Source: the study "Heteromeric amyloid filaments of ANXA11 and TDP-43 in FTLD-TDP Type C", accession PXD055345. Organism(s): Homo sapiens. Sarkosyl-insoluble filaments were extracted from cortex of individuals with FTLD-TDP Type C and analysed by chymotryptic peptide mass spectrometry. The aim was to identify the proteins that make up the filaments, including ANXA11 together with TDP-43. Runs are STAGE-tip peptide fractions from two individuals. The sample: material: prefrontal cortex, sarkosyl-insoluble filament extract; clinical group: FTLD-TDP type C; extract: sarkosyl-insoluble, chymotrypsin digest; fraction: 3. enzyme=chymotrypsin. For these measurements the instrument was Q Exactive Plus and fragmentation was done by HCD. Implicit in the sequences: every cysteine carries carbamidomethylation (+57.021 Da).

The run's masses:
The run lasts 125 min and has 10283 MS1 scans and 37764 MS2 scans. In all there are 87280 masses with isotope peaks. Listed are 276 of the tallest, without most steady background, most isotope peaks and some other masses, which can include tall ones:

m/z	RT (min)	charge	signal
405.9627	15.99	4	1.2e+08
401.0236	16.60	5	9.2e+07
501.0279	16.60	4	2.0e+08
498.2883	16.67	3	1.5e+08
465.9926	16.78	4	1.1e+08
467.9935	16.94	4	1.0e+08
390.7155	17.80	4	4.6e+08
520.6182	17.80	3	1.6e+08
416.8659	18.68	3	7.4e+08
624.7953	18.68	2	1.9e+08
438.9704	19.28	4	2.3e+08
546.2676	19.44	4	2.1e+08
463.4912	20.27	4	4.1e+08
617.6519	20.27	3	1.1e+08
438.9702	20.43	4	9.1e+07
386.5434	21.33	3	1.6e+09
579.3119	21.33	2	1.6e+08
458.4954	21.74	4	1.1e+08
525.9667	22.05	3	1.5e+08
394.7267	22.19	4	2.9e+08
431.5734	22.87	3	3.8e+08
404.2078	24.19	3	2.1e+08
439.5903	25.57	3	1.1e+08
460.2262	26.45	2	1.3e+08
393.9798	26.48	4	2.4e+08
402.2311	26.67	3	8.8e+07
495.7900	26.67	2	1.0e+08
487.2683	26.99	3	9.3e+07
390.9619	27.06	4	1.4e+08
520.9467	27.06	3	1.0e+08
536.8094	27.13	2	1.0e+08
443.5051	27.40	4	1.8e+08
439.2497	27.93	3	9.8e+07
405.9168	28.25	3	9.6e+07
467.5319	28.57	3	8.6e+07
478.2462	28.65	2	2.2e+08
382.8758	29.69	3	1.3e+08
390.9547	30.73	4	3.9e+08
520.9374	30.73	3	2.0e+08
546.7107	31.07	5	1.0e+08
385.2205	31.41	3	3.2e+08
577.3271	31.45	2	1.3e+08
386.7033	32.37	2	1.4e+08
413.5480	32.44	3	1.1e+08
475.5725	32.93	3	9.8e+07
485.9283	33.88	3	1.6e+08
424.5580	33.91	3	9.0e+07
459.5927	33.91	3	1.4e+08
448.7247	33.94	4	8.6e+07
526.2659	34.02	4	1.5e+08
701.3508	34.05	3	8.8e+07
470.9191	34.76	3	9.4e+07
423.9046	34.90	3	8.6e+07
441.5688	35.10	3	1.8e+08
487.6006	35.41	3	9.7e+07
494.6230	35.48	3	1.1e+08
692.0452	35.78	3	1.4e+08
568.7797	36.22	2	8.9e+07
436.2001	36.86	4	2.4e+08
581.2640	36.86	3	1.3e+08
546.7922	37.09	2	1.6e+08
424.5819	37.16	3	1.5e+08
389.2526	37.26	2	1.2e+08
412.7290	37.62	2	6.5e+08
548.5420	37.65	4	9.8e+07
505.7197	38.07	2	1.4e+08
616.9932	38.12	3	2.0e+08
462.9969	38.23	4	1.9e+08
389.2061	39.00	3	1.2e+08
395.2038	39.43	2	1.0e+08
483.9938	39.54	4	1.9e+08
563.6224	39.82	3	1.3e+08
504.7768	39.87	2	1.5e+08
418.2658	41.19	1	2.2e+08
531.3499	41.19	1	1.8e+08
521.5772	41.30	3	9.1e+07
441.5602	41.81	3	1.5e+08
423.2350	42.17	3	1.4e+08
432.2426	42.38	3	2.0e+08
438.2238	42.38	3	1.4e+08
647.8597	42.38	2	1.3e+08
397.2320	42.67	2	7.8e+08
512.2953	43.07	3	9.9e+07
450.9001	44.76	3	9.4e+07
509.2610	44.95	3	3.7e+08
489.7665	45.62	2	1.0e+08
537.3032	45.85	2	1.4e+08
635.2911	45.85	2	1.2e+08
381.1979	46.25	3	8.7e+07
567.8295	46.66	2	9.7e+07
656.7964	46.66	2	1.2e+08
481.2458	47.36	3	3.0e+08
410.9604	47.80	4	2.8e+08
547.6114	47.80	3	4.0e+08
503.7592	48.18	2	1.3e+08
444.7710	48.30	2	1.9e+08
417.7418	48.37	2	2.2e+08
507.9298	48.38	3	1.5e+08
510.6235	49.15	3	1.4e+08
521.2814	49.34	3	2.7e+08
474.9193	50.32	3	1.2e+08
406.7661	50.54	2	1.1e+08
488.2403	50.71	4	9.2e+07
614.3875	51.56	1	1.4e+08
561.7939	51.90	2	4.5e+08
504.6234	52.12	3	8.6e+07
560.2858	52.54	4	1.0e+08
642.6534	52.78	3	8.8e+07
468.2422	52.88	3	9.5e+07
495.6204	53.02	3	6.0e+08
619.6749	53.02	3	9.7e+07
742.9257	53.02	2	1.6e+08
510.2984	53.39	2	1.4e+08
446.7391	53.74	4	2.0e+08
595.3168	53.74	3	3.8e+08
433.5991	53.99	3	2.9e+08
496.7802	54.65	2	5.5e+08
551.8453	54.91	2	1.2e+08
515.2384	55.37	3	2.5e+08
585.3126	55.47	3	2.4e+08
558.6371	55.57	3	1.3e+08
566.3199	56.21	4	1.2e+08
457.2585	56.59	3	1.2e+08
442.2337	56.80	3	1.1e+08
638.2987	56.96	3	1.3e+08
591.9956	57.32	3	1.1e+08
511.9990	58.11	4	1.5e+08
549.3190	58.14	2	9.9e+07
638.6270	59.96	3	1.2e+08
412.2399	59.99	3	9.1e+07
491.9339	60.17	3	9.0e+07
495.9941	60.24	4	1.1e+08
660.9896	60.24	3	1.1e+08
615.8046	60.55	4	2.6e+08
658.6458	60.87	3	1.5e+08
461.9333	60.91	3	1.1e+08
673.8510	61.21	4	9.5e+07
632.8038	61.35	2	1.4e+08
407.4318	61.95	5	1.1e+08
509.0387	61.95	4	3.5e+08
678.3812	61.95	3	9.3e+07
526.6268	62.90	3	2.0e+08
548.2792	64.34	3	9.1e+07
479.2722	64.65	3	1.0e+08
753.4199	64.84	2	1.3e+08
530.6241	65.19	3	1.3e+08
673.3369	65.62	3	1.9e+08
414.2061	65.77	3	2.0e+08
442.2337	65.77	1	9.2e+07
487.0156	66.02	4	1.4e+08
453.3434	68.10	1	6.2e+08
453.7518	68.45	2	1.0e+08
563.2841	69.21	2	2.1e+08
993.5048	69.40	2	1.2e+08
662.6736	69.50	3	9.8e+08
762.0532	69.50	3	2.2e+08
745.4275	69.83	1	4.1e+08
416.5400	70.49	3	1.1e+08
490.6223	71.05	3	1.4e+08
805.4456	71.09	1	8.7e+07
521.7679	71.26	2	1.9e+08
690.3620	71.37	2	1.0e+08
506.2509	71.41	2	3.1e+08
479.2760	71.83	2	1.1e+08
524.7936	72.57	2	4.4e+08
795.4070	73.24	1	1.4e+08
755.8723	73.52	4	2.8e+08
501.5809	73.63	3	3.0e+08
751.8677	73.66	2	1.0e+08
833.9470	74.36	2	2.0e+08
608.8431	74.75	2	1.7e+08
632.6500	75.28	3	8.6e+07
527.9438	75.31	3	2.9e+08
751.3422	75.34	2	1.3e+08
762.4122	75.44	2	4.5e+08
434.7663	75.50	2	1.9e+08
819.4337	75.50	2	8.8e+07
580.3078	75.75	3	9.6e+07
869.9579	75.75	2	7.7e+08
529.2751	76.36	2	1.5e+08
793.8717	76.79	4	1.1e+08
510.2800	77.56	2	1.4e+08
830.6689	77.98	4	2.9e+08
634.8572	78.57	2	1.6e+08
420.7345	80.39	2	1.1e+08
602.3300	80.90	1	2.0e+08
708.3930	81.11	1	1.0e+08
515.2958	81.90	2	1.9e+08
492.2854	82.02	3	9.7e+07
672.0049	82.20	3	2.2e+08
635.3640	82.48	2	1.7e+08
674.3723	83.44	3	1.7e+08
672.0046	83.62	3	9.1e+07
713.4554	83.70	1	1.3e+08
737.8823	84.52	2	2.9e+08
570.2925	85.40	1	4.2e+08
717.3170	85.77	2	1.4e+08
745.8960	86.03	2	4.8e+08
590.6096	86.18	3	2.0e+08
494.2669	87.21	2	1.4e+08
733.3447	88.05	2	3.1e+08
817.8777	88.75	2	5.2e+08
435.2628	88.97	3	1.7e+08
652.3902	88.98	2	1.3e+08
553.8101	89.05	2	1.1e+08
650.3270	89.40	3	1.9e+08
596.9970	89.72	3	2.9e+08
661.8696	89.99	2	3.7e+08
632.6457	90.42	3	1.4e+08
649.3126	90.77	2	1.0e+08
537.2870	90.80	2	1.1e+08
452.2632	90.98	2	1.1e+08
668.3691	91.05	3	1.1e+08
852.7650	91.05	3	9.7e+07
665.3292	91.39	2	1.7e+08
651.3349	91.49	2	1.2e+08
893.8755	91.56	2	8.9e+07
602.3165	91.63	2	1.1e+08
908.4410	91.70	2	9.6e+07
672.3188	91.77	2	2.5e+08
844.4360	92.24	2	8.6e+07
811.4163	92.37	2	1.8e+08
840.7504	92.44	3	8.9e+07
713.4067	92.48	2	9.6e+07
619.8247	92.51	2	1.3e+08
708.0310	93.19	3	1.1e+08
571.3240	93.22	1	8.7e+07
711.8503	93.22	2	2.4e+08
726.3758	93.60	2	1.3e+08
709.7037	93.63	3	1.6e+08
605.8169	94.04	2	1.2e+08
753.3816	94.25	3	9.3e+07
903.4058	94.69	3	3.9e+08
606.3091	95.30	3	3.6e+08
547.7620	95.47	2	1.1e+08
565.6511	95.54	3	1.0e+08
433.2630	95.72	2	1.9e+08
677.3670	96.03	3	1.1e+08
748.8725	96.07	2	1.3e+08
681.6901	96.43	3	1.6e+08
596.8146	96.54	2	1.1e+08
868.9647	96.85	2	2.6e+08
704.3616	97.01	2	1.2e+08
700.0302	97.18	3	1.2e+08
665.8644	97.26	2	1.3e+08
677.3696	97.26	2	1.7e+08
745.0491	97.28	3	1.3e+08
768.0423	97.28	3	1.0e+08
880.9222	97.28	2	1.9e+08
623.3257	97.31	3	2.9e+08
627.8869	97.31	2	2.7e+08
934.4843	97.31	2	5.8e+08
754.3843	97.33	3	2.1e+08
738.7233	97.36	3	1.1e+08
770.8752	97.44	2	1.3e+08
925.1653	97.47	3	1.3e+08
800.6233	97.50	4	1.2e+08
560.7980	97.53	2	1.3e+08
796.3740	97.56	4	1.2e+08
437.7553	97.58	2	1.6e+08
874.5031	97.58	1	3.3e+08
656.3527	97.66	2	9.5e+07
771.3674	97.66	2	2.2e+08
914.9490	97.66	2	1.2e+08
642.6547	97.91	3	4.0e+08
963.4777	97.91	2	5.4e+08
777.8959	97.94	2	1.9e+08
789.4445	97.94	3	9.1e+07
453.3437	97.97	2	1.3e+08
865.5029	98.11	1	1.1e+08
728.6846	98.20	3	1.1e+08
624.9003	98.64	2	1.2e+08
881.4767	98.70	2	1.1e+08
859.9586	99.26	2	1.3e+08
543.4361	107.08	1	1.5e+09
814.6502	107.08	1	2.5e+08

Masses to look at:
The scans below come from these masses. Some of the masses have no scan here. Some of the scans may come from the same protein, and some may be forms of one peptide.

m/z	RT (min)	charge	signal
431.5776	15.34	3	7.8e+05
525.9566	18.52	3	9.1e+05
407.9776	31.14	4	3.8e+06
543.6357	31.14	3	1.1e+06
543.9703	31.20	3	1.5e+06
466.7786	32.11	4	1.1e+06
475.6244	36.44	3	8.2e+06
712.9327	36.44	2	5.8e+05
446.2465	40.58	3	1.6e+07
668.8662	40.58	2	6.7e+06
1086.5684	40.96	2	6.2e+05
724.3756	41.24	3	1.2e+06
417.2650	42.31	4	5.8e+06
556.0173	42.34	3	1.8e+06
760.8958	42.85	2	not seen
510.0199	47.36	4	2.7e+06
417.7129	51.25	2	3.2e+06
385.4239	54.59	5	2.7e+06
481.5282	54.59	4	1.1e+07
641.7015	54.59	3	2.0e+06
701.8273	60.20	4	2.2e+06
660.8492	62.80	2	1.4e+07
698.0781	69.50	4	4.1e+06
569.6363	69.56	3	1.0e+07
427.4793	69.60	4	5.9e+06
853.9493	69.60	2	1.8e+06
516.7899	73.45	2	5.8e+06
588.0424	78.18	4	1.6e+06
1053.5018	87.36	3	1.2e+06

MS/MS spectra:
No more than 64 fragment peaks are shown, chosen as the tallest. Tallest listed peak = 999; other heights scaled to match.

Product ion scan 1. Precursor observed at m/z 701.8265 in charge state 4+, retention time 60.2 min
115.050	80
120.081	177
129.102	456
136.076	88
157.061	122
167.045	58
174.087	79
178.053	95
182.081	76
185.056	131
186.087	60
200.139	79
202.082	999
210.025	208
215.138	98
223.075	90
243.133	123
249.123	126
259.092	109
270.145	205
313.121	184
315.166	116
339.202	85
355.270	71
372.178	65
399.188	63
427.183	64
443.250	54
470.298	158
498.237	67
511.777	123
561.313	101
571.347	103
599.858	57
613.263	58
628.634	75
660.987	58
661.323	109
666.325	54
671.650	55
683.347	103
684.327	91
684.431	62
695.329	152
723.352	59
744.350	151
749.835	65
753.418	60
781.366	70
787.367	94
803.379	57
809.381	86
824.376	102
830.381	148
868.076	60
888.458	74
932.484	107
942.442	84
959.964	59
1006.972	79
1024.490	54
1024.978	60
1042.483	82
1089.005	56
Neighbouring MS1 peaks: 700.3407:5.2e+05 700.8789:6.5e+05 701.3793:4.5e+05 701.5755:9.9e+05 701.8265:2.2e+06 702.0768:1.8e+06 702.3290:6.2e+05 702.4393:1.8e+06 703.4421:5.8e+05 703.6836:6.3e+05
Assignments: 313.121: y2, 498.237: y4, 613.263: y5, 749.835: y13 2+, 942.442: y17 2+, 628.634: y17 3+, 1006.972: y18 2+, 671.650: y18 3+, 1042.483: y19 2+, 695.329: y19 3+, 744.350: y20 3+, 787.367: y21 3+, 830.381: y22 3+, 868.076: y23 3+, 202.082: b2, 315.166: b3, 249.123: y2-CH4SO, 185.056: b2-NH3, 427.183: b4-NH3, 174.087: a2, 186.087: int(NA), 215.138: int(IE-CO), 243.133: int(IE), 259.092: int(EE), 372.178: int(IEE), 120.081: imm(F)
Suggested sequence: SNIEEFAEGSKINASKNQQDDGKM(ox)F at M+1
Confidence: probable, 90%

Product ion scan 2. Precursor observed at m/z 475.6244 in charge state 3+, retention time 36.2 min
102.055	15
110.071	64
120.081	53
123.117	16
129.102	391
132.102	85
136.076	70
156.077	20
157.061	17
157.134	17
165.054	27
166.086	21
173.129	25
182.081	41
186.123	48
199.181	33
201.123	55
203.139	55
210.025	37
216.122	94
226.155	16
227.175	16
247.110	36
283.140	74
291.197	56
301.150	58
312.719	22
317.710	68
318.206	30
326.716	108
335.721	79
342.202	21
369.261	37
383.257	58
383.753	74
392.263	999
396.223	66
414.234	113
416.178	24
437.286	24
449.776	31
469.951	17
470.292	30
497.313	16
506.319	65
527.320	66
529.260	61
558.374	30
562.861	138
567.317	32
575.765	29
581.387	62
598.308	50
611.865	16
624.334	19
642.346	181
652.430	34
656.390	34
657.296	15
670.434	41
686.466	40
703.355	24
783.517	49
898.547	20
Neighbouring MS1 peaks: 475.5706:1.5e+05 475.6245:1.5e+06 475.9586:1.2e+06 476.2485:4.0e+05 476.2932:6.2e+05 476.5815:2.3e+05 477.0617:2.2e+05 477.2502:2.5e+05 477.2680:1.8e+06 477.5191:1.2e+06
Assignments: 132.102: y1, 203.139: y2, 558.374: y5, 686.466: y6, 783.517: y7, 392.263: y7 2+, 898.547: y8, 449.776: y8 2+, 506.319: y9 2+, 562.861: y10 2+, 301.150: b3, 414.234: b4, 527.320: b5, 642.346: b6, 611.865: b11 2+, 383.753: y7-NH3 2+, 497.313: y9-H2O 2+, 283.140: b3-H2O, 396.223: b4-H2O, 624.334: b6-H2O, 469.951: prec-NH3 3+, 186.123: int(GK), 199.181: int(LI-CO), 226.155: int(PK), 227.175: int(LI), 342.202: int(LID), 581.387: int(PKRAK)
Suggested sequence: DGKLIDPKRAKAL
Confidence: secure, 99%

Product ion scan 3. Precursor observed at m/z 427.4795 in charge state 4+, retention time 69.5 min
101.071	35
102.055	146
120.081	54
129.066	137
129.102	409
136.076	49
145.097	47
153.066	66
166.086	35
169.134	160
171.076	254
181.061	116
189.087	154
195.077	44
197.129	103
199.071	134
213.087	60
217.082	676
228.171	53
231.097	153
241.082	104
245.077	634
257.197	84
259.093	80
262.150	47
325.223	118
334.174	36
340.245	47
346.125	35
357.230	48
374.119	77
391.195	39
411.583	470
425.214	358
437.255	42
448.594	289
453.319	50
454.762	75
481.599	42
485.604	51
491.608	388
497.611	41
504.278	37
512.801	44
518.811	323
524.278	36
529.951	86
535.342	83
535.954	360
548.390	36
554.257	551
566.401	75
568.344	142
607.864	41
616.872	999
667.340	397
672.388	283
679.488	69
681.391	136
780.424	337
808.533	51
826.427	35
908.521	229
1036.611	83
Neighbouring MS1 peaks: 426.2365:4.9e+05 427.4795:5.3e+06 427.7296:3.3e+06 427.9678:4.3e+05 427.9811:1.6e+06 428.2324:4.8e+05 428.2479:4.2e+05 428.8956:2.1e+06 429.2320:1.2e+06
Assignments: 425.214: y3, 554.257: y4, 667.340: y5, 334.174: y5 2+, 780.424: y6, 908.521: y7, 454.762: y7 2+, 1036.611: y8, 518.811: y8 2+, 568.344: y9 2+, 616.872: y10 2+, 411.583: y10 3+, 681.391: y11 2+, 497.611: y12 3+, 535.954: y13 3+, 217.082: b2, 346.125: b3, 607.864: y10-H2O 2+, 672.388: y11-H2O 2+, 199.071: b2-H2O, 189.087: a2, 169.134: int(PV-CO), 197.129: int(PV), 228.171: int(VK), 231.097: int(EE-CO), 241.082: int(EE-H2O), 245.077: int(DE), 257.197: int(KK), 259.093: int(EE), 325.223: int(PVK), 374.119: int(DEE), 453.319: int(PVKK), 566.401: int(PVKKL), 679.488: int(PVKKLL), 102.055: imm(E), 136.076: imm(Y)
Suggested sequence: TDEEPVKKLLESRY
Confidence: secure, 99%

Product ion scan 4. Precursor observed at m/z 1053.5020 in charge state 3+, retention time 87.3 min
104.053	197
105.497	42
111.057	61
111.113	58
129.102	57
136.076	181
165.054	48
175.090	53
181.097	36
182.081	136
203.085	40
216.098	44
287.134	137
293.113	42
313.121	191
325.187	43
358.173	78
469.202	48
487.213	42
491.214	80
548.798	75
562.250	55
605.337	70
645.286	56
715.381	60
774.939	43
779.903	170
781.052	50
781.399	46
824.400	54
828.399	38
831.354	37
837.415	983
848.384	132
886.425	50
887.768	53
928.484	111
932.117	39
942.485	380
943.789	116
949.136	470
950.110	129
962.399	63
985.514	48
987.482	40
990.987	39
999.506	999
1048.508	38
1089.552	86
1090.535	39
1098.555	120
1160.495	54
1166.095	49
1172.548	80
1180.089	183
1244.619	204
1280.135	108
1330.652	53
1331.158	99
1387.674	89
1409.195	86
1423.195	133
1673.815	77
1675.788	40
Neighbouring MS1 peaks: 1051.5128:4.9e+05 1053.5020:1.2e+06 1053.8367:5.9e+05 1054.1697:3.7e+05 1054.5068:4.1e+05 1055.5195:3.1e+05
Assignments: 182.081: y1, 313.121: y2, 962.399: y8, 1160.495: y10, 548.798: b10 2+, 605.337: b11 2+, 715.381: b13 2+, 779.903: b14 2+, 1673.815: b15, 837.415: b15 2+, 942.485: b17 2+, 999.506: b18 2+, 1098.555: b20 2+, 1180.089: b21 2+, 1244.619: b22 2+, 1280.135: b23 2+, 1330.652: b24 2+, 1387.674: b25 2+, 1423.195: b26 2+, 990.987: b18-NH3 2+, 1089.552: b20-H2O 2+, 175.090: int(AM-CO), 203.085: int(AM), 216.098: int(TN), 287.134: int(ATN), 293.113: int(YE), 325.187: int(PIN), 358.173: int(ATNA), 491.214: int(PTYE), 562.250: int(PTYEA), 104.053: imm(M), 136.076: imm(Y), 1331.158: b24 2+ iso1
Suggested sequence: LAQERARAAEIGYEDPINPTYEATNAMY at M+1
Confidence: secure, 99%

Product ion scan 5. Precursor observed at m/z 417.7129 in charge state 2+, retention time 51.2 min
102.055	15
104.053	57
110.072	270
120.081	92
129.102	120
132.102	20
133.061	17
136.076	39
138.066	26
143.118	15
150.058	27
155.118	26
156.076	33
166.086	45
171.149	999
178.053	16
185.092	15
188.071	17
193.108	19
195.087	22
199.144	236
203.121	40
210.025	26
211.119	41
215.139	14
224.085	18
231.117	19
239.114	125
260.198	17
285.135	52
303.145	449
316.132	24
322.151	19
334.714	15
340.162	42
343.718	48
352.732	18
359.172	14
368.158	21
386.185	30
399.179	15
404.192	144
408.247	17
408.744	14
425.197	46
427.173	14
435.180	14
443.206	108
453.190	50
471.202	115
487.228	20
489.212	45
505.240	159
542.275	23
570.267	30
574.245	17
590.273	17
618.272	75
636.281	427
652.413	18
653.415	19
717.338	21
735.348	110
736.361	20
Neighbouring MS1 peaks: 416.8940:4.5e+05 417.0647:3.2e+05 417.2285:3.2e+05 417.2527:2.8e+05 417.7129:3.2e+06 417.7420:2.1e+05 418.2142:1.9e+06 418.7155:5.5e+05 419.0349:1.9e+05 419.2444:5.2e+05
Assignments: 166.086: y1, 303.145: y2, 404.192: y3, 505.240: y4, 636.281: y5, 735.348: y6, 199.144: b2, 285.135: y2-H2O, 386.185: y3-H2O, 487.228: y4-H2O, 618.272: y5-H2O, 717.338: y6-H2O, 359.172: y6-H2O 2+, 171.149: a2, 203.121: int(VM-CO), 211.119: int(TH-CO), 231.117: int(VM), 239.114: int(TH), 322.151: int(TTH-H2O), 340.162: int(TTH), 471.202: int(MTTH), 104.053: imm(M), 110.072: imm(H), 120.081: imm(F)
Suggested sequence: VVMTTHF
Confidence: secure, 99%

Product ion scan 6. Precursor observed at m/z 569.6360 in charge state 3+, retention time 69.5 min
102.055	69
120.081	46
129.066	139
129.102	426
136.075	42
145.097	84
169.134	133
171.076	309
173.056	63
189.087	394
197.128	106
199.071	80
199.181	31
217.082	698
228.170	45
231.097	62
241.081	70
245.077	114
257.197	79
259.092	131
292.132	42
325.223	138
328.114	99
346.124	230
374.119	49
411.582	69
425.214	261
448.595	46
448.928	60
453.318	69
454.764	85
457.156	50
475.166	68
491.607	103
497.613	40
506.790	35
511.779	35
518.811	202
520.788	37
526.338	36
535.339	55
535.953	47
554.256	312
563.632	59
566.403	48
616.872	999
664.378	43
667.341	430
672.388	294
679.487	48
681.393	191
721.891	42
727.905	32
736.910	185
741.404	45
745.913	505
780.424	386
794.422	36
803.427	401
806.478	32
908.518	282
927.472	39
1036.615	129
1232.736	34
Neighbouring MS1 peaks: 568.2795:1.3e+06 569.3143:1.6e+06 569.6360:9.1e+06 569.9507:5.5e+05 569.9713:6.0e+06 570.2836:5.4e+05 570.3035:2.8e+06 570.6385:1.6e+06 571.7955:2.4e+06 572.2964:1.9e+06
The same neutral mass as scan 3, in a different charge state and at about the same time. The peaks in common include that scan's y7, y7 2+, y8, y8 2+, y10 2+, y11 2+, y12 3+ and y13 3+.
Assignments: 425.214: y3, 554.256: y4, 667.341: y5, 780.424: y6, 908.518: y7, 454.764: y7 2+, 1036.615: y8, 518.811: y8 2+, 1232.736: y10, 616.872: y10 2+, 681.393: y11 2+, 745.913: y12 2+, 497.613: y12 3+, 803.427: y13 2+, 535.953: y13 3+, 217.082: b2, 346.124: b3, 475.166: b4, 927.472: b8, 520.788: b9 2+, 672.388: y11-H2O 2+, 736.910: y12-H2O 2+, 794.422: y13-H2O 2+, 199.071: b2-H2O, 328.114: b3-H2O, 457.156: b4-H2O, 511.779: b9-H2O 2+, 189.087: a2, 563.632: prec-H2O 3+, 169.134: int(PV-CO), 197.128: int(PV), 228.170: int(VK), 231.097: int(EE-CO), 241.081: int(EE-H2O), 245.077: int(DE), 257.197: int(KK), 259.092: int(EE), 325.223: int(PVK), 374.119: int(DEE), 453.318: int(PVKK), 566.403: int(PVKKL), 679.487: int(PVKKLL), 102.055: imm(E), 136.075: imm(Y)
Suggested sequence: TDEEPVKKLLESRY
Confidence: secure, 99%

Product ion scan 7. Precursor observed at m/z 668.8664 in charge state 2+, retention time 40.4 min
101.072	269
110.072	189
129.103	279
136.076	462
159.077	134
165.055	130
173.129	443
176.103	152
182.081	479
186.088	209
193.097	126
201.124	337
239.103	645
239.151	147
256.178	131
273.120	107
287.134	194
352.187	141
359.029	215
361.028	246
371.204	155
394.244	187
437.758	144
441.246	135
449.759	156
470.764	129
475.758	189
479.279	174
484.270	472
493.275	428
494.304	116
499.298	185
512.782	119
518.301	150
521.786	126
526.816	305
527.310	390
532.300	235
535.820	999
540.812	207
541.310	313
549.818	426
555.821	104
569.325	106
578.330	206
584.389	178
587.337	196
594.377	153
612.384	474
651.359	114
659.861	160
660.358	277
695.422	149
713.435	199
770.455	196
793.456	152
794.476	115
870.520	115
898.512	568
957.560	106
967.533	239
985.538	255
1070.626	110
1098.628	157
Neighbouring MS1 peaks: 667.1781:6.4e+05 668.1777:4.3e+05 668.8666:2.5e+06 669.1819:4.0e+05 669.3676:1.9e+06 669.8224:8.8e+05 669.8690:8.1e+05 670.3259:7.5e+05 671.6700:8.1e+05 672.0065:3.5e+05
Assignments: 182.081: y1, 239.103: y2, 352.187: y3, 256.178: b2, 371.204: b3, 499.298: b4, 612.384: b5, 713.435: b6, 770.455: b7, 898.512: b8, 449.759: b8 2+, 985.538: b9, 493.275: b9 2+, 1098.628: b10, 549.818: b10 2+, 578.330: b11 2+, 239.151: b2-NH3, 594.377: b5-H2O, 695.422: b6-H2O, 441.246: b8-NH3 2+, 967.533: b9-H2O, 484.270: b9-H2O 2+, 540.812: b10-H2O 2+, 541.310: b10-NH3 2+, 569.325: b11-H2O 2+, 584.389: a5, 870.520: a8, 1070.626: a10, 659.861: prec-H2O 2+, 660.358: prec-NH3 2+, 159.077: int(TG), 173.129: int(SL-CO), 186.088: int(GQ), 201.124: int(SL), 273.120: int(GQS), 287.134: int(TGQ), 101.072: imm(Q), 136.076: imm(Y)
Suggested sequence: VRDKITGQSLGY
Confidence: secure, 99%

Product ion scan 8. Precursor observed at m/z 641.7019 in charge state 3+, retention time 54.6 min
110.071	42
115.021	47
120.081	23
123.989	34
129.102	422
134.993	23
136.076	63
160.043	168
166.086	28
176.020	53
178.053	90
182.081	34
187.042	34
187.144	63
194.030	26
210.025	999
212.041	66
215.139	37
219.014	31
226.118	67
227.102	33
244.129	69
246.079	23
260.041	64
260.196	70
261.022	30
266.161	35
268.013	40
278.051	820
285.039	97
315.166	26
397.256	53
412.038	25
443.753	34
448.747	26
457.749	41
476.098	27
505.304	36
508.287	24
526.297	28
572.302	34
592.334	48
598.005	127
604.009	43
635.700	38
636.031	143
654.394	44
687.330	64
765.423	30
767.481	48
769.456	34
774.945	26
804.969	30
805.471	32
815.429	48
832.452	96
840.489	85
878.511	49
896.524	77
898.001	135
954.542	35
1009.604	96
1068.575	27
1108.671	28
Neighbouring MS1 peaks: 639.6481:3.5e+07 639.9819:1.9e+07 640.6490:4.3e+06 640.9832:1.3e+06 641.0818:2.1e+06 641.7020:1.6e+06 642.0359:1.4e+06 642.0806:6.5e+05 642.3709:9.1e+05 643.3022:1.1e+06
Assignments: 260.196: y2, 397.256: y3, 526.297: y4, 654.394: y5, 767.481: y6, 896.524: y7, 1009.604: y8, 505.304: y8 2+, 1108.671: y9, 769.456: y13 2+, 804.969: y14 2+, 840.489: y15 2+, 898.001: y16 2+, 244.129: b2, 315.166: b3, 572.302: b6, 687.330: b7, 815.429: b8, 457.749: b9 2+, 832.452: b15 2+, 508.287: y4-H2O, 878.511: y7-H2O, 226.118: b2-H2O, 227.102: b2-NH3, 448.747: b9-H2O 2+, 635.700: prec-H2O 3+, 636.031: prec-NH3 3+, 110.071: imm(H), 805.471: y14 2+ iso1
Suggested sequence: KDAASVDKVLELKEHKL
Confidence: secure, 99%

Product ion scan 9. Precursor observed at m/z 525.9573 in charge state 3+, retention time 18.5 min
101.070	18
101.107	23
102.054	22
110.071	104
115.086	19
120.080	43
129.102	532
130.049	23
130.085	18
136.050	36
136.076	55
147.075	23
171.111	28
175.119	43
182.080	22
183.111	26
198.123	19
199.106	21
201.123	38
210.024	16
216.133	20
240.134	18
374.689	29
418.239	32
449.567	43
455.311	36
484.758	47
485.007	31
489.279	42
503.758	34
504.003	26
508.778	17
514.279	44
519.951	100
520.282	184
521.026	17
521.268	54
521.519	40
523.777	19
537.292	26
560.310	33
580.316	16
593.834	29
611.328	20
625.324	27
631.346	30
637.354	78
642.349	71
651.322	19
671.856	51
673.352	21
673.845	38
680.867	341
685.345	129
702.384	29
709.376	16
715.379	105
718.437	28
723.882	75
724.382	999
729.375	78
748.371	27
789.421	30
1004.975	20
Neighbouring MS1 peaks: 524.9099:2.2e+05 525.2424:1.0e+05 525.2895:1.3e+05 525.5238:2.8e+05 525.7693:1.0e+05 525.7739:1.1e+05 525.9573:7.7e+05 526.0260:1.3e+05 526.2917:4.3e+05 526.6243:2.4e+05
Assignments: 175.119: y1, 418.239: y4, 489.279: y5, 560.310: y6, 702.384: y8, 789.421: y9, 537.292: y11 2+, 593.834: y12 2+, 637.354: y13 2+, 680.867: y14 2+, 724.382: y15 2+, 216.133: b2, 631.346: b6, 508.778: b10 2+, 671.856: y14-H2O 2+, 715.379: y15-H2O 2+, 198.123: b2-H2O, 199.106: b2-NH3, 101.107: a1, 519.951: prec-H2O 3+, 520.282: prec-NH3 3+, 183.111: int(SI-H2O), 201.123: int(SI), 101.070: imm(Q)
Suggested sequence: KSSSIQRSAAAAAATR
Confidence: secure, 99%

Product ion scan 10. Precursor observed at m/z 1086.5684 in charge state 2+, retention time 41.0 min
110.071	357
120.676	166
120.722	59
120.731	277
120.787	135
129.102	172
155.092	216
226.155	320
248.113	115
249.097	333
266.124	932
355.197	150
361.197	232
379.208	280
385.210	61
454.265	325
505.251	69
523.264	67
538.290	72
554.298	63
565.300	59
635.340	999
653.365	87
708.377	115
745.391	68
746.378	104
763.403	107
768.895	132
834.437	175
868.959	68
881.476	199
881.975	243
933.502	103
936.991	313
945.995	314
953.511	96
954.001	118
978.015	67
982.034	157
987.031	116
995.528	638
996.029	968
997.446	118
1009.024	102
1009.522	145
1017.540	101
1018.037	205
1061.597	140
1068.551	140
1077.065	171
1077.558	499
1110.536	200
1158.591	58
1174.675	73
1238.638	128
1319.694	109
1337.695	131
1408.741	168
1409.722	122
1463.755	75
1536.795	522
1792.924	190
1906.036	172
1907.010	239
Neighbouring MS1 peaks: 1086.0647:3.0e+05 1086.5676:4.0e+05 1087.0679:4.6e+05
Assignments: 538.290: y4, 635.340: y5, 763.403: y6, 834.437: y7, 933.502: y8, 1061.597: y9, 1174.675: y10, 1463.755: y12, 1792.924: y16, 1906.036: y17, 953.511: y17 2+, 1017.540: y18 2+, 266.124: b2, 379.208: b3, 523.264: b5, 708.377: b7, 997.446: b9, 1110.536: b10, 1238.638: b11, 1337.695: b12, 1408.741: b13, 1536.795: b14, 768.895: b14 2+, 881.476: b16 2+, 945.995: b17 2+, 995.528: b18 2+, 745.391: y6-H2O, 746.378: y6-NH3, 1009.024: y18-NH3 2+, 248.113: b2-H2O, 249.097: b2-NH3, 361.197: b3-H2O, 505.251: b5-H2O, 1319.694: b12-H2O, 936.991: b17-H2O 2+, 987.031: b18-NH3 2+, 1077.065: prec-H2O 2+, 1077.558: prec-NH3 2+, 226.155: int(PK), 355.197: int(PKE), 454.265: int(PKEV), 110.071: imm(H), 881.975: b16 2+ iso1, 996.029: b18 2+ iso1, 1009.522: y18-NH3 2+ iso1, 1018.037: y18 2+ iso1
Suggested sequence: HQIGSGKCEIKVAQPKEVY at M+1
Confidence: secure, 99%

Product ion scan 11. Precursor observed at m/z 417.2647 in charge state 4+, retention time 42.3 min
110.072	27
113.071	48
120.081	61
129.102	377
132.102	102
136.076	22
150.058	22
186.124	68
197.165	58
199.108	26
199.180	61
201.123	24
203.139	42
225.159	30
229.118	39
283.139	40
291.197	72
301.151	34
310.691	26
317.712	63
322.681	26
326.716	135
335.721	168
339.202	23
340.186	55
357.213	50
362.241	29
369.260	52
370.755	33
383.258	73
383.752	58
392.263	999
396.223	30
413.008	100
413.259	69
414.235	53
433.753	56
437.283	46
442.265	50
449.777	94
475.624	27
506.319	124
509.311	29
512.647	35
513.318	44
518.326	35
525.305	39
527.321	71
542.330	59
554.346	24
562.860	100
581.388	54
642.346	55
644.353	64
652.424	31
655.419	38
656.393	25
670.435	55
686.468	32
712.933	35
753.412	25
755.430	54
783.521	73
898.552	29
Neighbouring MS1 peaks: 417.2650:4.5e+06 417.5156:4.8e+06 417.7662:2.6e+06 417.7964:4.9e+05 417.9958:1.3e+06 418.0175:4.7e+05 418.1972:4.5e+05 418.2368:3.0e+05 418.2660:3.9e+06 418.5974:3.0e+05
Relative to scan 2, the neutral mass is about 241.18 Da heavier. The peaks in common include scan 2's y2, y6, y7, y7 2+, y8, y8 2+, y9 2+ and y10 2+. Moved by the same mass: scan 2's b3 to 542.330 (b5 here), b4 to 655.419 (b6 here).
Assignments: 132.102: y1, 203.139: y2, 686.468: y6, 783.521: y7, 392.263: y7 2+, 898.552: y8, 449.777: y8 2+, 506.319: y9 2+, 562.860: y10 2+, 437.283: y12 3+, 712.933: y13 2+, 475.624: y13 3+, 513.318: y14 3+, 357.213: b3, 414.235: b4, 542.330: b5, 655.419: b6, 442.265: b8 2+, 383.752: y7-NH3 2+, 554.346: y10-NH3 2+, 225.159: b2-NH3, 339.202: b3-H2O, 340.186: b3-NH3, 396.223: b4-H2O, 199.108: b4-NH3 2+, 525.305: b5-NH3, 433.753: b8-NH3 2+, 413.008: prec-NH3 4+, 186.124: int(GK), 201.123: int(LD-CO), 229.118: int(LD), 301.151: int(DGK), 581.388: int(PKRAK), 652.424: int(PKRAKA), 413.259: prec-NH3 4+ iso1
Suggested sequence: KLDGKLIDPKRAKAL
Confidence: secure, 99%

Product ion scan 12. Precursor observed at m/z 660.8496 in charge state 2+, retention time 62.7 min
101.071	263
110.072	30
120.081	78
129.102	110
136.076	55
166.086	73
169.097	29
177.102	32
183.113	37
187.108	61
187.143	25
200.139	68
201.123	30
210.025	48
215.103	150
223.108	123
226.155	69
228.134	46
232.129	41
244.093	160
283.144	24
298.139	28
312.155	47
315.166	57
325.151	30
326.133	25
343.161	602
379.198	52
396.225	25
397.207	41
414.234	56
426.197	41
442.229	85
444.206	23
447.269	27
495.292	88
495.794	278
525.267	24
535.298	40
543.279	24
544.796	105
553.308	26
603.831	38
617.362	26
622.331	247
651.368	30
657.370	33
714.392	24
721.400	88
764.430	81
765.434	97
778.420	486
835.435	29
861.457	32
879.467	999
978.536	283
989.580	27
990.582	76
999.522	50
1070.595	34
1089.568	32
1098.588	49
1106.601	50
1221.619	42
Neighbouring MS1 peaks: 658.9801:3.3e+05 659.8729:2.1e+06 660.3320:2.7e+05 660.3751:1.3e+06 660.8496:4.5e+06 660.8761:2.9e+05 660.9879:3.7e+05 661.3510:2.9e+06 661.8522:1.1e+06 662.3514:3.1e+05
Assignments: 166.086: y1, 223.108: y2, 379.198: y4, 535.298: y5, 622.331: y6, 721.400: y7, 778.420: y8, 879.467: y9, 978.536: y10, 1106.601: y11, 1221.619: y12, 215.103: b2, 343.161: b3, 442.229: b4, 543.279: b5, 999.522: b10, 1098.588: b11, 861.457: y9-H2O, 1089.568: y11-NH3, 544.796: y11-H2O 2+, 325.151: b3-H2O, 326.133: b3-NH3, 525.267: b5-H2O, 187.108: a2, 315.166: a3, 414.234: a4, 1070.595: a11, 183.113: int(VT-H2O), 200.139: int(QV-CO), 201.123: int(VT), 228.134: int(QV), 244.093: int(DQ), 444.206: int(DQVT), 101.071: imm(Q), 120.081: imm(F)
Suggested sequence: VDQVTGVSRGVGF
Confidence: secure, 99%

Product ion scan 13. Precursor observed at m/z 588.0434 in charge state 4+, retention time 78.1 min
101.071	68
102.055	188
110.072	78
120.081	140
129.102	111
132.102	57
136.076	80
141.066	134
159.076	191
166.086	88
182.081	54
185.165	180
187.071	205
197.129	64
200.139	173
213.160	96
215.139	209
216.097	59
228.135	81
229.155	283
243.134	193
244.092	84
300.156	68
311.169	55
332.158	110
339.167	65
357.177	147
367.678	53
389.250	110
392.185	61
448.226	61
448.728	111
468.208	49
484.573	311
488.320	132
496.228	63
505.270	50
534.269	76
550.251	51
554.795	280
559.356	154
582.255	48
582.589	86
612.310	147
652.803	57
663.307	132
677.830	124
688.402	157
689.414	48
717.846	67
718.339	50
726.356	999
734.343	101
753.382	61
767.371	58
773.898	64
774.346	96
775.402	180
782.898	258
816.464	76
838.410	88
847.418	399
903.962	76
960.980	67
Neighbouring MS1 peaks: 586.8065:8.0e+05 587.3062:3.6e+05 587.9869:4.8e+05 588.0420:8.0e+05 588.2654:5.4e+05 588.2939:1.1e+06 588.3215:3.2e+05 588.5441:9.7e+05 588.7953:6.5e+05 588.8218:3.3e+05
Assignments: 166.086: y1, 554.795: y9 2+, 612.310: y10 2+, 677.830: y11 2+, 726.356: y12 2+, 484.573: y12 3+, 782.898: y13 2+, 847.418: y14 2+, 903.962: y15 2+, 960.980: y16 2+, 187.071: b2, 300.156: b3, 717.846: y12-NH3 2+, 773.898: y13-H2O 2+, 838.410: y14-H2O 2+, 159.076: a2, 200.139: int(NI-CO), 215.139: int(EI-CO), 216.097: int(TN), 228.135: int(NI), 243.134: int(EI), 244.092: int(EN), 339.167: int(IEN-H2O), 357.177: int(IEN), 102.055: imm(E), 120.081: imm(F)
Suggested sequence: GEIENIELPMDTKTNERRGF
Confidence: secure, 99%

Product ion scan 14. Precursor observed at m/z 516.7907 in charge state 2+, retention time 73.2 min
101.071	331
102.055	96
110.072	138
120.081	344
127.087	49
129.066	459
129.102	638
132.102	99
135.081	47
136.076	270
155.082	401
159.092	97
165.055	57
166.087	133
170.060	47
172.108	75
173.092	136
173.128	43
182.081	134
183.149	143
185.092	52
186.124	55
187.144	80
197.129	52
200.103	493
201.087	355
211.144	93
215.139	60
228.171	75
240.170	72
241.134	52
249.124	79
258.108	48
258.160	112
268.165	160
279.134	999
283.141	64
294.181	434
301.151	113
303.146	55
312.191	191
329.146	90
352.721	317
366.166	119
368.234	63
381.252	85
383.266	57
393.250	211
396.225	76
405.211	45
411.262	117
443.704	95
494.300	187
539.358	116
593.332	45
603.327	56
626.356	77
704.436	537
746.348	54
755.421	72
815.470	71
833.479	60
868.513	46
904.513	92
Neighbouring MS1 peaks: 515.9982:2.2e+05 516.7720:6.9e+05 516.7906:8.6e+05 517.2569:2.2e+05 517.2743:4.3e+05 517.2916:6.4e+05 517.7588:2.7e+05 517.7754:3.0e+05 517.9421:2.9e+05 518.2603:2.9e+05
Assignments: 166.087: y1, 294.181: y2, 393.250: y3, 494.300: y4, 704.436: y6, 352.721: y6 2+, 833.479: y7, 904.513: y8, 129.066: b2, 200.103: b3, 329.146: b4, 815.470: y7-H2O, 101.071: a2, 172.108: a3, 301.151: a4, 312.191: int(PIT), 411.262: int(PITV), 539.358: int(PITVK), 102.055: imm(E), 120.081: imm(F)
Suggested sequence: GAAEPITVKF
Confidence: secure, 99%

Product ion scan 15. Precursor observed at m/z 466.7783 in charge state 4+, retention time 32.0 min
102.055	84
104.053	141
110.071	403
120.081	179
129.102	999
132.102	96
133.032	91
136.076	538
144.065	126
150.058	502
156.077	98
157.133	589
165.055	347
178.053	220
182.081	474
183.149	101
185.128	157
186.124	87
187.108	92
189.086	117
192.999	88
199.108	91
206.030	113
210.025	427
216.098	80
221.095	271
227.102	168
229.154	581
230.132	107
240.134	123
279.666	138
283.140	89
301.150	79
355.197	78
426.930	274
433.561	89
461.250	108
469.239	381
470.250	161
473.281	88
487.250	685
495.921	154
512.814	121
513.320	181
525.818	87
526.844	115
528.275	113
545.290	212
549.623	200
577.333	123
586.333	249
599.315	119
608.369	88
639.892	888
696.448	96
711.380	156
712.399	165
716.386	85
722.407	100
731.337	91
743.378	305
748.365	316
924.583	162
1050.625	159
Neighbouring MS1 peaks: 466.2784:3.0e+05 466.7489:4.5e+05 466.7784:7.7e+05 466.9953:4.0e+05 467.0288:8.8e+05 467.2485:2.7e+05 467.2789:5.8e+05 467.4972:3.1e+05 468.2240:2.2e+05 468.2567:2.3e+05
Assignments: 132.102: y1, 229.154: y2, 924.583: y8, 526.844: y9 2+, 639.892: y11 2+, 426.930: y11 3+, 301.150: b3, 487.250: b5, 283.140: b3-H2O, 469.239: b5-H2O, 355.197: int(PEK), 102.055: imm(E)
Suggested sequence: DGKSVVPEKPKKVKDPL
Confidence: probable, 90%

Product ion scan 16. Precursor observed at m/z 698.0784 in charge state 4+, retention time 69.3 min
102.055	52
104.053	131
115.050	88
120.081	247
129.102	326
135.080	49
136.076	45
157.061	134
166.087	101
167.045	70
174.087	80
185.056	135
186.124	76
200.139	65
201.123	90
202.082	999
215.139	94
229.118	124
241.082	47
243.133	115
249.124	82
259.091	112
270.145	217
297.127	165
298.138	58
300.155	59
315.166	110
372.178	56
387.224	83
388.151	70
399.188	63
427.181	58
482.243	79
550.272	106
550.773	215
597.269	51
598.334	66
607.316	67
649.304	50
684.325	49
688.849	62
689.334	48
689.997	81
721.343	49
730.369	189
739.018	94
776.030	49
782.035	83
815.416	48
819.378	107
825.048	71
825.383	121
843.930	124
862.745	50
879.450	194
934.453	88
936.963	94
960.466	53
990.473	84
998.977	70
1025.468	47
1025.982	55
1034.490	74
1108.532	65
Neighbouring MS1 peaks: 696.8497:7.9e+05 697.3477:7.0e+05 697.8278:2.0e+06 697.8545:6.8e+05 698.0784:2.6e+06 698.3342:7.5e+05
Assignments: 166.087: y1, 297.127: y2, 482.243: y4, 597.269: y5, 934.453: y17 2+, 998.977: y18 2+, 1034.490: y19 2+, 689.997: y19 3+, 739.018: y20 3+, 782.035: y21 3+, 825.048: y22 3+, 862.745: y23 3+, 202.082: b2, 315.166: b3, 1025.982: y19-NH3 2+, 185.056: b2-NH3, 298.138: b3-NH3, 427.181: b4-NH3, 174.087: a2, 186.124: int(GK), 215.139: int(IE-CO), 241.082: int(EE-H2O), 243.133: int(IE), 259.091: int(EE), 372.178: int(IEE), 102.055: imm(E), 104.053: imm(M), 120.081: imm(F), 825.383: y22 3+ iso1
Suggested sequence: SNIEEFAEGSKINASKNQQDDGKMF at M+2
Confidence: secure, 99%

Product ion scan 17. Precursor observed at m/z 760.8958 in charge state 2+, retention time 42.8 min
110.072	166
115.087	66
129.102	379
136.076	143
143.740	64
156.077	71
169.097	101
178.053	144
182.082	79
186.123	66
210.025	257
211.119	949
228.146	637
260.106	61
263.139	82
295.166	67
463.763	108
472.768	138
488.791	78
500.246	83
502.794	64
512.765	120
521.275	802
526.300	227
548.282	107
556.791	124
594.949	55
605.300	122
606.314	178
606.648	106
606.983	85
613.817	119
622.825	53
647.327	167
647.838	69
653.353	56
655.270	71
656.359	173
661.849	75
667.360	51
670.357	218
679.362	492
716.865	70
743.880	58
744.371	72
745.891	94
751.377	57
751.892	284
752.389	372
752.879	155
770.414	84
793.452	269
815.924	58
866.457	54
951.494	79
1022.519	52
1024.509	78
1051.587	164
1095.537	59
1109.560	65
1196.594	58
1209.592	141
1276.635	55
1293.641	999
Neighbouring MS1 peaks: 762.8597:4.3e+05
Assignments: 182.082: y1, 295.166: y2, 751.377: y6, 951.494: y8, 1022.519: y9, 1109.560: y10, 1196.594: y11, 1293.641: y12, 647.327: y12 2+, 228.146: b2, 770.414: b8, 463.763: b9 2+, 521.275: b10 2+, 556.791: b11 2+, 613.817: b12 2+, 670.357: b13 2+, 716.865: y13-NH3 2+, 211.119: b2-NH3, 1024.509: b10-NH3, 512.765: b10-NH3 2+, 548.282: b11-NH3 2+, 1209.592: b12-NH3, 605.300: b12-NH3 2+, 661.849: b13-NH3 2+, 751.892: prec-H2O 2+, 752.389: prec-NH3 2+, 136.076: imm(Y)
Suggested sequence: ARPSSASIRDANLY
Confidence: secure, 99%

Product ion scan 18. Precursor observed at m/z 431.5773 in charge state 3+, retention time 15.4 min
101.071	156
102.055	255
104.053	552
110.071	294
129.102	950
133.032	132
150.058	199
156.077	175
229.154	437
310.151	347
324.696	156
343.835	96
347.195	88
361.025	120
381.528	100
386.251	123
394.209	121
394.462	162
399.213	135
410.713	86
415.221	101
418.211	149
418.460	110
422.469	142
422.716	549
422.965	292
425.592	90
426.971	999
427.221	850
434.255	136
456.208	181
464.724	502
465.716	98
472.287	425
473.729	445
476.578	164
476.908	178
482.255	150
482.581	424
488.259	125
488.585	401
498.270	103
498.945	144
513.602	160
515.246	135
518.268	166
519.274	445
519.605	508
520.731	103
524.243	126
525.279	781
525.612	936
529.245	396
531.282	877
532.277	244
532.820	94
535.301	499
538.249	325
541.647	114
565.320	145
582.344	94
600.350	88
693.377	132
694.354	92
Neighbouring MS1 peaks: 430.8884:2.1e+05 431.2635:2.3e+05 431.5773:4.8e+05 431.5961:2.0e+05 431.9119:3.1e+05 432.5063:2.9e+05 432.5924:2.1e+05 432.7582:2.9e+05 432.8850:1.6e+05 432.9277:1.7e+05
Assignments: 472.287: y4, 600.350: y5, 565.320: b5, 693.377: b6, 347.195: b6 2+, 582.344: y5-H2O, 101.071: imm(Q), 110.071: imm(H)
Suggested sequence: RHVTAQQPSRL
Confidence: uncertain, 50%
Could also be: something unlisted - uncertain, 50%

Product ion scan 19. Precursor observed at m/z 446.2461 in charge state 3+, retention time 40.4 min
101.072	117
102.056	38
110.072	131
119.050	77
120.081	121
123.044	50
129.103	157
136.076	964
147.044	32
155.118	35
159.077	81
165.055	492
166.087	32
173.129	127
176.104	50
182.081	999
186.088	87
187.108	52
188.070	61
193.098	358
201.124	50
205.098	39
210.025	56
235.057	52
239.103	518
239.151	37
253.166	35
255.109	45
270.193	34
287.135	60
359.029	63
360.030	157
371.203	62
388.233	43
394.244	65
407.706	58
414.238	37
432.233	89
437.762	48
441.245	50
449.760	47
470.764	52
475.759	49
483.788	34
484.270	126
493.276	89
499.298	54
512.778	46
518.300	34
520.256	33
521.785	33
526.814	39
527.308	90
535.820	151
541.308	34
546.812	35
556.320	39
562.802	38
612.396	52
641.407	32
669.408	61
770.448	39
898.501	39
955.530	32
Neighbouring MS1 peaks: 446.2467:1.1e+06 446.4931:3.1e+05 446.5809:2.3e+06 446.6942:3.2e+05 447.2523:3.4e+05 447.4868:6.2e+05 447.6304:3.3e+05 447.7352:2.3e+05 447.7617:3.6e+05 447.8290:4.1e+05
Same neutral mass as scan 7, at another charge and at about the same time. Shared peaks include scan 7's b3, b4, b7, b8 2+, b9 2+, y1 and y2.
Assignments: 182.081: y1, 239.103: y2, 371.203: b3, 499.298: b4, 770.448: b7, 449.760: b8 2+, 493.276: b9 2+, 239.151: b2-NH3, 441.245: b8-NH3 2+, 484.270: b9-H2O 2+, 541.308: b10-NH3 2+, 159.077: int(TG), 173.129: int(SL-CO), 186.088: int(GQ), 201.124: int(SL), 287.135: int(TGQ), 101.072: imm(Q), 136.076: imm(Y)
Suggested sequence: VRDKITGQSLGY
Confidence: secure, 99%

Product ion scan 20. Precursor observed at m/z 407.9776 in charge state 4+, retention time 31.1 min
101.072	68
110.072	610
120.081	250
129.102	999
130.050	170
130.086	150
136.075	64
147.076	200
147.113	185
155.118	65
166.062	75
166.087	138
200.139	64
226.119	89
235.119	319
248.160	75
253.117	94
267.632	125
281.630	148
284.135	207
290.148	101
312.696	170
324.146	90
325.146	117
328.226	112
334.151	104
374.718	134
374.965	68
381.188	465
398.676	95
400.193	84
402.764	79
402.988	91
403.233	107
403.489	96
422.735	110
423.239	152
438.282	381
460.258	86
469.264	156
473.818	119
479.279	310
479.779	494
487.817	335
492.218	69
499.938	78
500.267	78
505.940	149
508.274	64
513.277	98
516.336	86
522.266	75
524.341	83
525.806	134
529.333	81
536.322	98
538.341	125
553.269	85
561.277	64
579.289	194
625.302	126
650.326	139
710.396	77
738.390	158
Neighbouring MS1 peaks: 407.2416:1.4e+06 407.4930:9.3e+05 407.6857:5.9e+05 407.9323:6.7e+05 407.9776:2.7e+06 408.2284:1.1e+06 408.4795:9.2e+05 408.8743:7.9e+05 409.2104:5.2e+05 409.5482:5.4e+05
Assignments: 147.076: y1, 284.135: y2, 381.188: y3, 579.289: y5, 290.148: y5 2+, 650.326: y6, 505.940: y13 3+, 513.277: b4, 738.390: b6, 525.806: b9 2+, 130.050: y1-NH3, 561.277: y5-H2O, 200.139: a2, 710.396: a6, 400.193: int(NRE), 101.072: imm(Q), 110.072: imm(H)
Suggested sequence: LNREPQLKAPTPHQ
Confidence: secure, 99%

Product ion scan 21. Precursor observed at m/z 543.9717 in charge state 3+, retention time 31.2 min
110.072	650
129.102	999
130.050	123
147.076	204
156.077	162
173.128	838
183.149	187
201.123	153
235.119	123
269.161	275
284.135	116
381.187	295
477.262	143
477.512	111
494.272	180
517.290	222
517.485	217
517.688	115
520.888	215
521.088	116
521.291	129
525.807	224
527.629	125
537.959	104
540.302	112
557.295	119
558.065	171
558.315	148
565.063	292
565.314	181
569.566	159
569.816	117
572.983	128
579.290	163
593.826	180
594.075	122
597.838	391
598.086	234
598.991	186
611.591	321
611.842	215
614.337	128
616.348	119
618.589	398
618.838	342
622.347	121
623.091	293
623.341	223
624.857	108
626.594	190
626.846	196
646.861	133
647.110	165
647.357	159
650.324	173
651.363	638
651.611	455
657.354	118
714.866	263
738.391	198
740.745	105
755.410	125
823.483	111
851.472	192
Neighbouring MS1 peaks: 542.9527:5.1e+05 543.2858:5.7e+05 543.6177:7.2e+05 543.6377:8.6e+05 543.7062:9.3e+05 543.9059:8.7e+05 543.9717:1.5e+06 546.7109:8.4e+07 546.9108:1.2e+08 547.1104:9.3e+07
Assignments: 147.076: y1, 284.135: y2, 381.187: y3, 579.290: y5, 650.324: y6, 623.341: y11 2+, 738.391: b6, 851.472: b7, 525.807: b9 2+, 624.857: b11 2+, 130.050: y1-NH3, 517.290: b9-NH3 2+, 616.348: b11-NH3 2+, 823.483: a7, 537.959: prec-NH3 3+, 110.072: imm(H)
Suggested sequence: LNREPQLKAPTPHQ at M+1
Confidence: probable, 90%

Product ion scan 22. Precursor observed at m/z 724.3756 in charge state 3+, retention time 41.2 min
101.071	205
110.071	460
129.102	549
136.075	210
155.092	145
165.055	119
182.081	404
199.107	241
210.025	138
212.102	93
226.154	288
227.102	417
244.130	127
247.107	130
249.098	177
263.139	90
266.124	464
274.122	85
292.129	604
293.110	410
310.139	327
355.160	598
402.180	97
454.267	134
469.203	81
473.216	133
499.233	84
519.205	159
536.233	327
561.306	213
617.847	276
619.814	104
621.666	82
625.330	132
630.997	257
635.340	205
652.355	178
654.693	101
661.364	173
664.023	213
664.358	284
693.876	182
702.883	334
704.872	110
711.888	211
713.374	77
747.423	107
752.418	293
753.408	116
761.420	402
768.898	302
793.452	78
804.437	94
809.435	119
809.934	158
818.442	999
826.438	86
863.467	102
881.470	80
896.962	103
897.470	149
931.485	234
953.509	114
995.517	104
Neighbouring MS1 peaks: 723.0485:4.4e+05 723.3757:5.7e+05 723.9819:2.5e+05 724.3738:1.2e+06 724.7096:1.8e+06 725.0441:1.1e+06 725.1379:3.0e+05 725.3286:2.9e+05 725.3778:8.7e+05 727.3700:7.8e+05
Assignments: 182.081: y1, 635.340: y5, 652.355: y11 2+, 896.962: y16 2+, 953.509: y17 2+, 266.124: b2, 499.233: b9 2+, 619.814: b11 2+, 704.872: b13 2+, 768.898: b14 2+, 881.470: b16 2+, 995.517: b18 2+, 263.139: y2-H2O, 249.098: b2-NH3, 454.267: int(PKEV), 101.071: imm(Q), 110.071: imm(H), 136.075: imm(Y), 897.470: y16 2+ iso1
Suggested sequence: HQIGSGKCEIKVAQPKEVY
Confidence: probable, 90%
Could also be: AAKTVKHGAGAEISTVNPEQY - outside chance, 5%
More than one peptide fits the precursor and some of the fragments.

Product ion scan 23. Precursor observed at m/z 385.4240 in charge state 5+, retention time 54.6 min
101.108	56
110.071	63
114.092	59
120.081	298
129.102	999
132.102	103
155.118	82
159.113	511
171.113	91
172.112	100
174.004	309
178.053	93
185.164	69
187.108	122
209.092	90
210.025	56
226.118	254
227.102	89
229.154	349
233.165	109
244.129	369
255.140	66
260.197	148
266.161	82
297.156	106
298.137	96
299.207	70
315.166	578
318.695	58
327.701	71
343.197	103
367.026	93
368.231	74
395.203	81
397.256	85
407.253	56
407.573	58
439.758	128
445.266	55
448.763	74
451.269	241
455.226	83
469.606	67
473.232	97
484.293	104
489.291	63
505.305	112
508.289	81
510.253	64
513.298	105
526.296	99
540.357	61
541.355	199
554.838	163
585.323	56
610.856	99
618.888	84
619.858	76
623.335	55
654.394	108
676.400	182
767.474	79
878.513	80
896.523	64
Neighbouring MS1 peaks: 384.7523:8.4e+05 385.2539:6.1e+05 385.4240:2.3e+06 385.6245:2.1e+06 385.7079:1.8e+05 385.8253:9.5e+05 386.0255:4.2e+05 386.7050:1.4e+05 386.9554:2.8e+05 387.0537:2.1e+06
The same neutral mass as scan 8, in a different charge state and at about the same time. The peaks in common include scan 8's b3, y2, y3, y4, y5, y6, y7 and y8 2+.
Assignments: 132.102: y1, 260.197: y2, 397.256: y3, 526.296: y4, 654.394: y5, 327.701: y5 2+, 767.474: y6, 896.523: y7, 448.763: y7 2+, 505.305: y8 2+, 554.838: y9 2+, 618.888: y10 2+, 676.400: y11 2+, 451.269: y11 3+, 484.293: y12 3+, 513.298: y13 3+, 244.129: b2, 315.166: b3, 473.232: b5, 343.197: b10 3+, 114.092: y1-H2O, 508.289: y4-H2O, 255.140: y4-NH3 2+, 318.695: y5-H2O 2+, 878.513: y7-H2O, 439.758: y7-H2O 2+, 226.118: b2-H2O, 227.102: b2-NH3, 297.156: b3-H2O, 298.137: b3-NH3, 455.226: b5-H2O, 101.108: a1, 159.113: int(SV-CO), 187.108: int(SV), 266.161: int(HK), 395.203: int(KEH), 110.071: imm(H)
Suggested sequence: KDAASVDKVLELKEHKL
Confidence: secure, 99%

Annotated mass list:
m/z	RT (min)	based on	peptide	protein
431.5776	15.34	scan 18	RHVTAQQPSRL (uncertain)	HNRNPDL, if the peptide is right
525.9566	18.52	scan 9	KSSSIQRSAAAAAATR	HNRNPDL
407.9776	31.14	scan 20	LNREPQLKAPTPHQ	GABRA1
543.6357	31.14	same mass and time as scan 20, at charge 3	LNREPQLKAPTPHQ	GABRA1
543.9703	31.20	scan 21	LNREPQLKAPTPHQ at M+1	GABRA1
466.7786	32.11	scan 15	DGKSVVPEKPKKVKDPL	GABRA1
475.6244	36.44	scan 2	DGKLIDPKRAKAL	HNRNPDL
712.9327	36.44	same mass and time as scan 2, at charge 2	DGKLIDPKRAKAL	HNRNPDL
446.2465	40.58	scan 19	VRDKITGQSLGY	ELAVL3 (or a close relative)
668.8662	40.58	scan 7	VRDKITGQSLGY	ELAVL3 (or a close relative)
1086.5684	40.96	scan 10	HQIGSGKCEIKVAQPKEVY at M+1	HNRNPDL
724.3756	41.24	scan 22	HQIGSGKCEIKVAQPKEVY	HNRNPDL
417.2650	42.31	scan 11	KLDGKLIDPKRAKAL	HNRNPDL
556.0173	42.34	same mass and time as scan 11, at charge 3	KLDGKLIDPKRAKAL	HNRNPDL
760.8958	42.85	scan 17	ARPSSASIRDANLY	ELAVL3 (or a close relative)
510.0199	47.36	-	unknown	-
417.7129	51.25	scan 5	VVMTTHF	GABRA1 (or a close relative)
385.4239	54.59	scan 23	KDAASVDKVLELKEHKL	HNRNPDL
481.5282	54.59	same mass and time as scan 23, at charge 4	KDAASVDKVLELKEHKL	HNRNPDL
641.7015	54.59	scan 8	KDAASVDKVLELKEHKL	HNRNPDL
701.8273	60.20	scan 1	SNIEEFAEGSKINASKNQQDDGKM(ox)F at M+1	HNRNPDL
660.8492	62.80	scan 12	VDQVTGVSRGVGF	ELAVL3 (or a close relative)
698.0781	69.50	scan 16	SNIEEFAEGSKINASKNQQDDGKMF at M+2	HNRNPDL
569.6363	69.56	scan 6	TDEEPVKKLLESRY	HNRNPDL
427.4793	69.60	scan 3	TDEEPVKKLLESRY	HNRNPDL
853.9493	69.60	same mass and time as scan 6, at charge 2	TDEEPVKKLLESRY	HNRNPDL
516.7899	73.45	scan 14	GAAEPITVKF	ELAVL3
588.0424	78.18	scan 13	GEIENIELPMDTKTNERRGF	HNRNPDL
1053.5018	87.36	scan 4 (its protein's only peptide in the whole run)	LAQERARAAEIGYEDPINPTYEATNAMY at M+1	PRODH (rests on one peptide)

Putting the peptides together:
- Scans 1, 2, 3, 6, 8, 9, 10, 11, 13, 16, 22 and 23: 8 peptides of Heterogeneous nuclear ribonucleoprotein D-like (HNRNPDL, O14979). These scans cover residues 91-106, 127-151, 197-226, 257-276 and 282-314 of its 420 residues. Scan 18 may belong here too.
- Scans 5, 15, 20 and 21: 3 peptides of Gamma-aminobutyric acid receptor subunit alpha-1 (GABRA1, P14867). These scans cover residues 238-244, 345-361 and 443-456 of its 456 residues. 1 of the peptides could also come from a close relative.
- Scans 7, 12, 14, 17 and 19: 4 peptides of ELAV-like protein 3 (ELAVL3, Q14576). These scans cover residues 71-82, 115-128, 158-170 and 193-202 of its 367 residues. 3 of the peptides could also come from a close relative.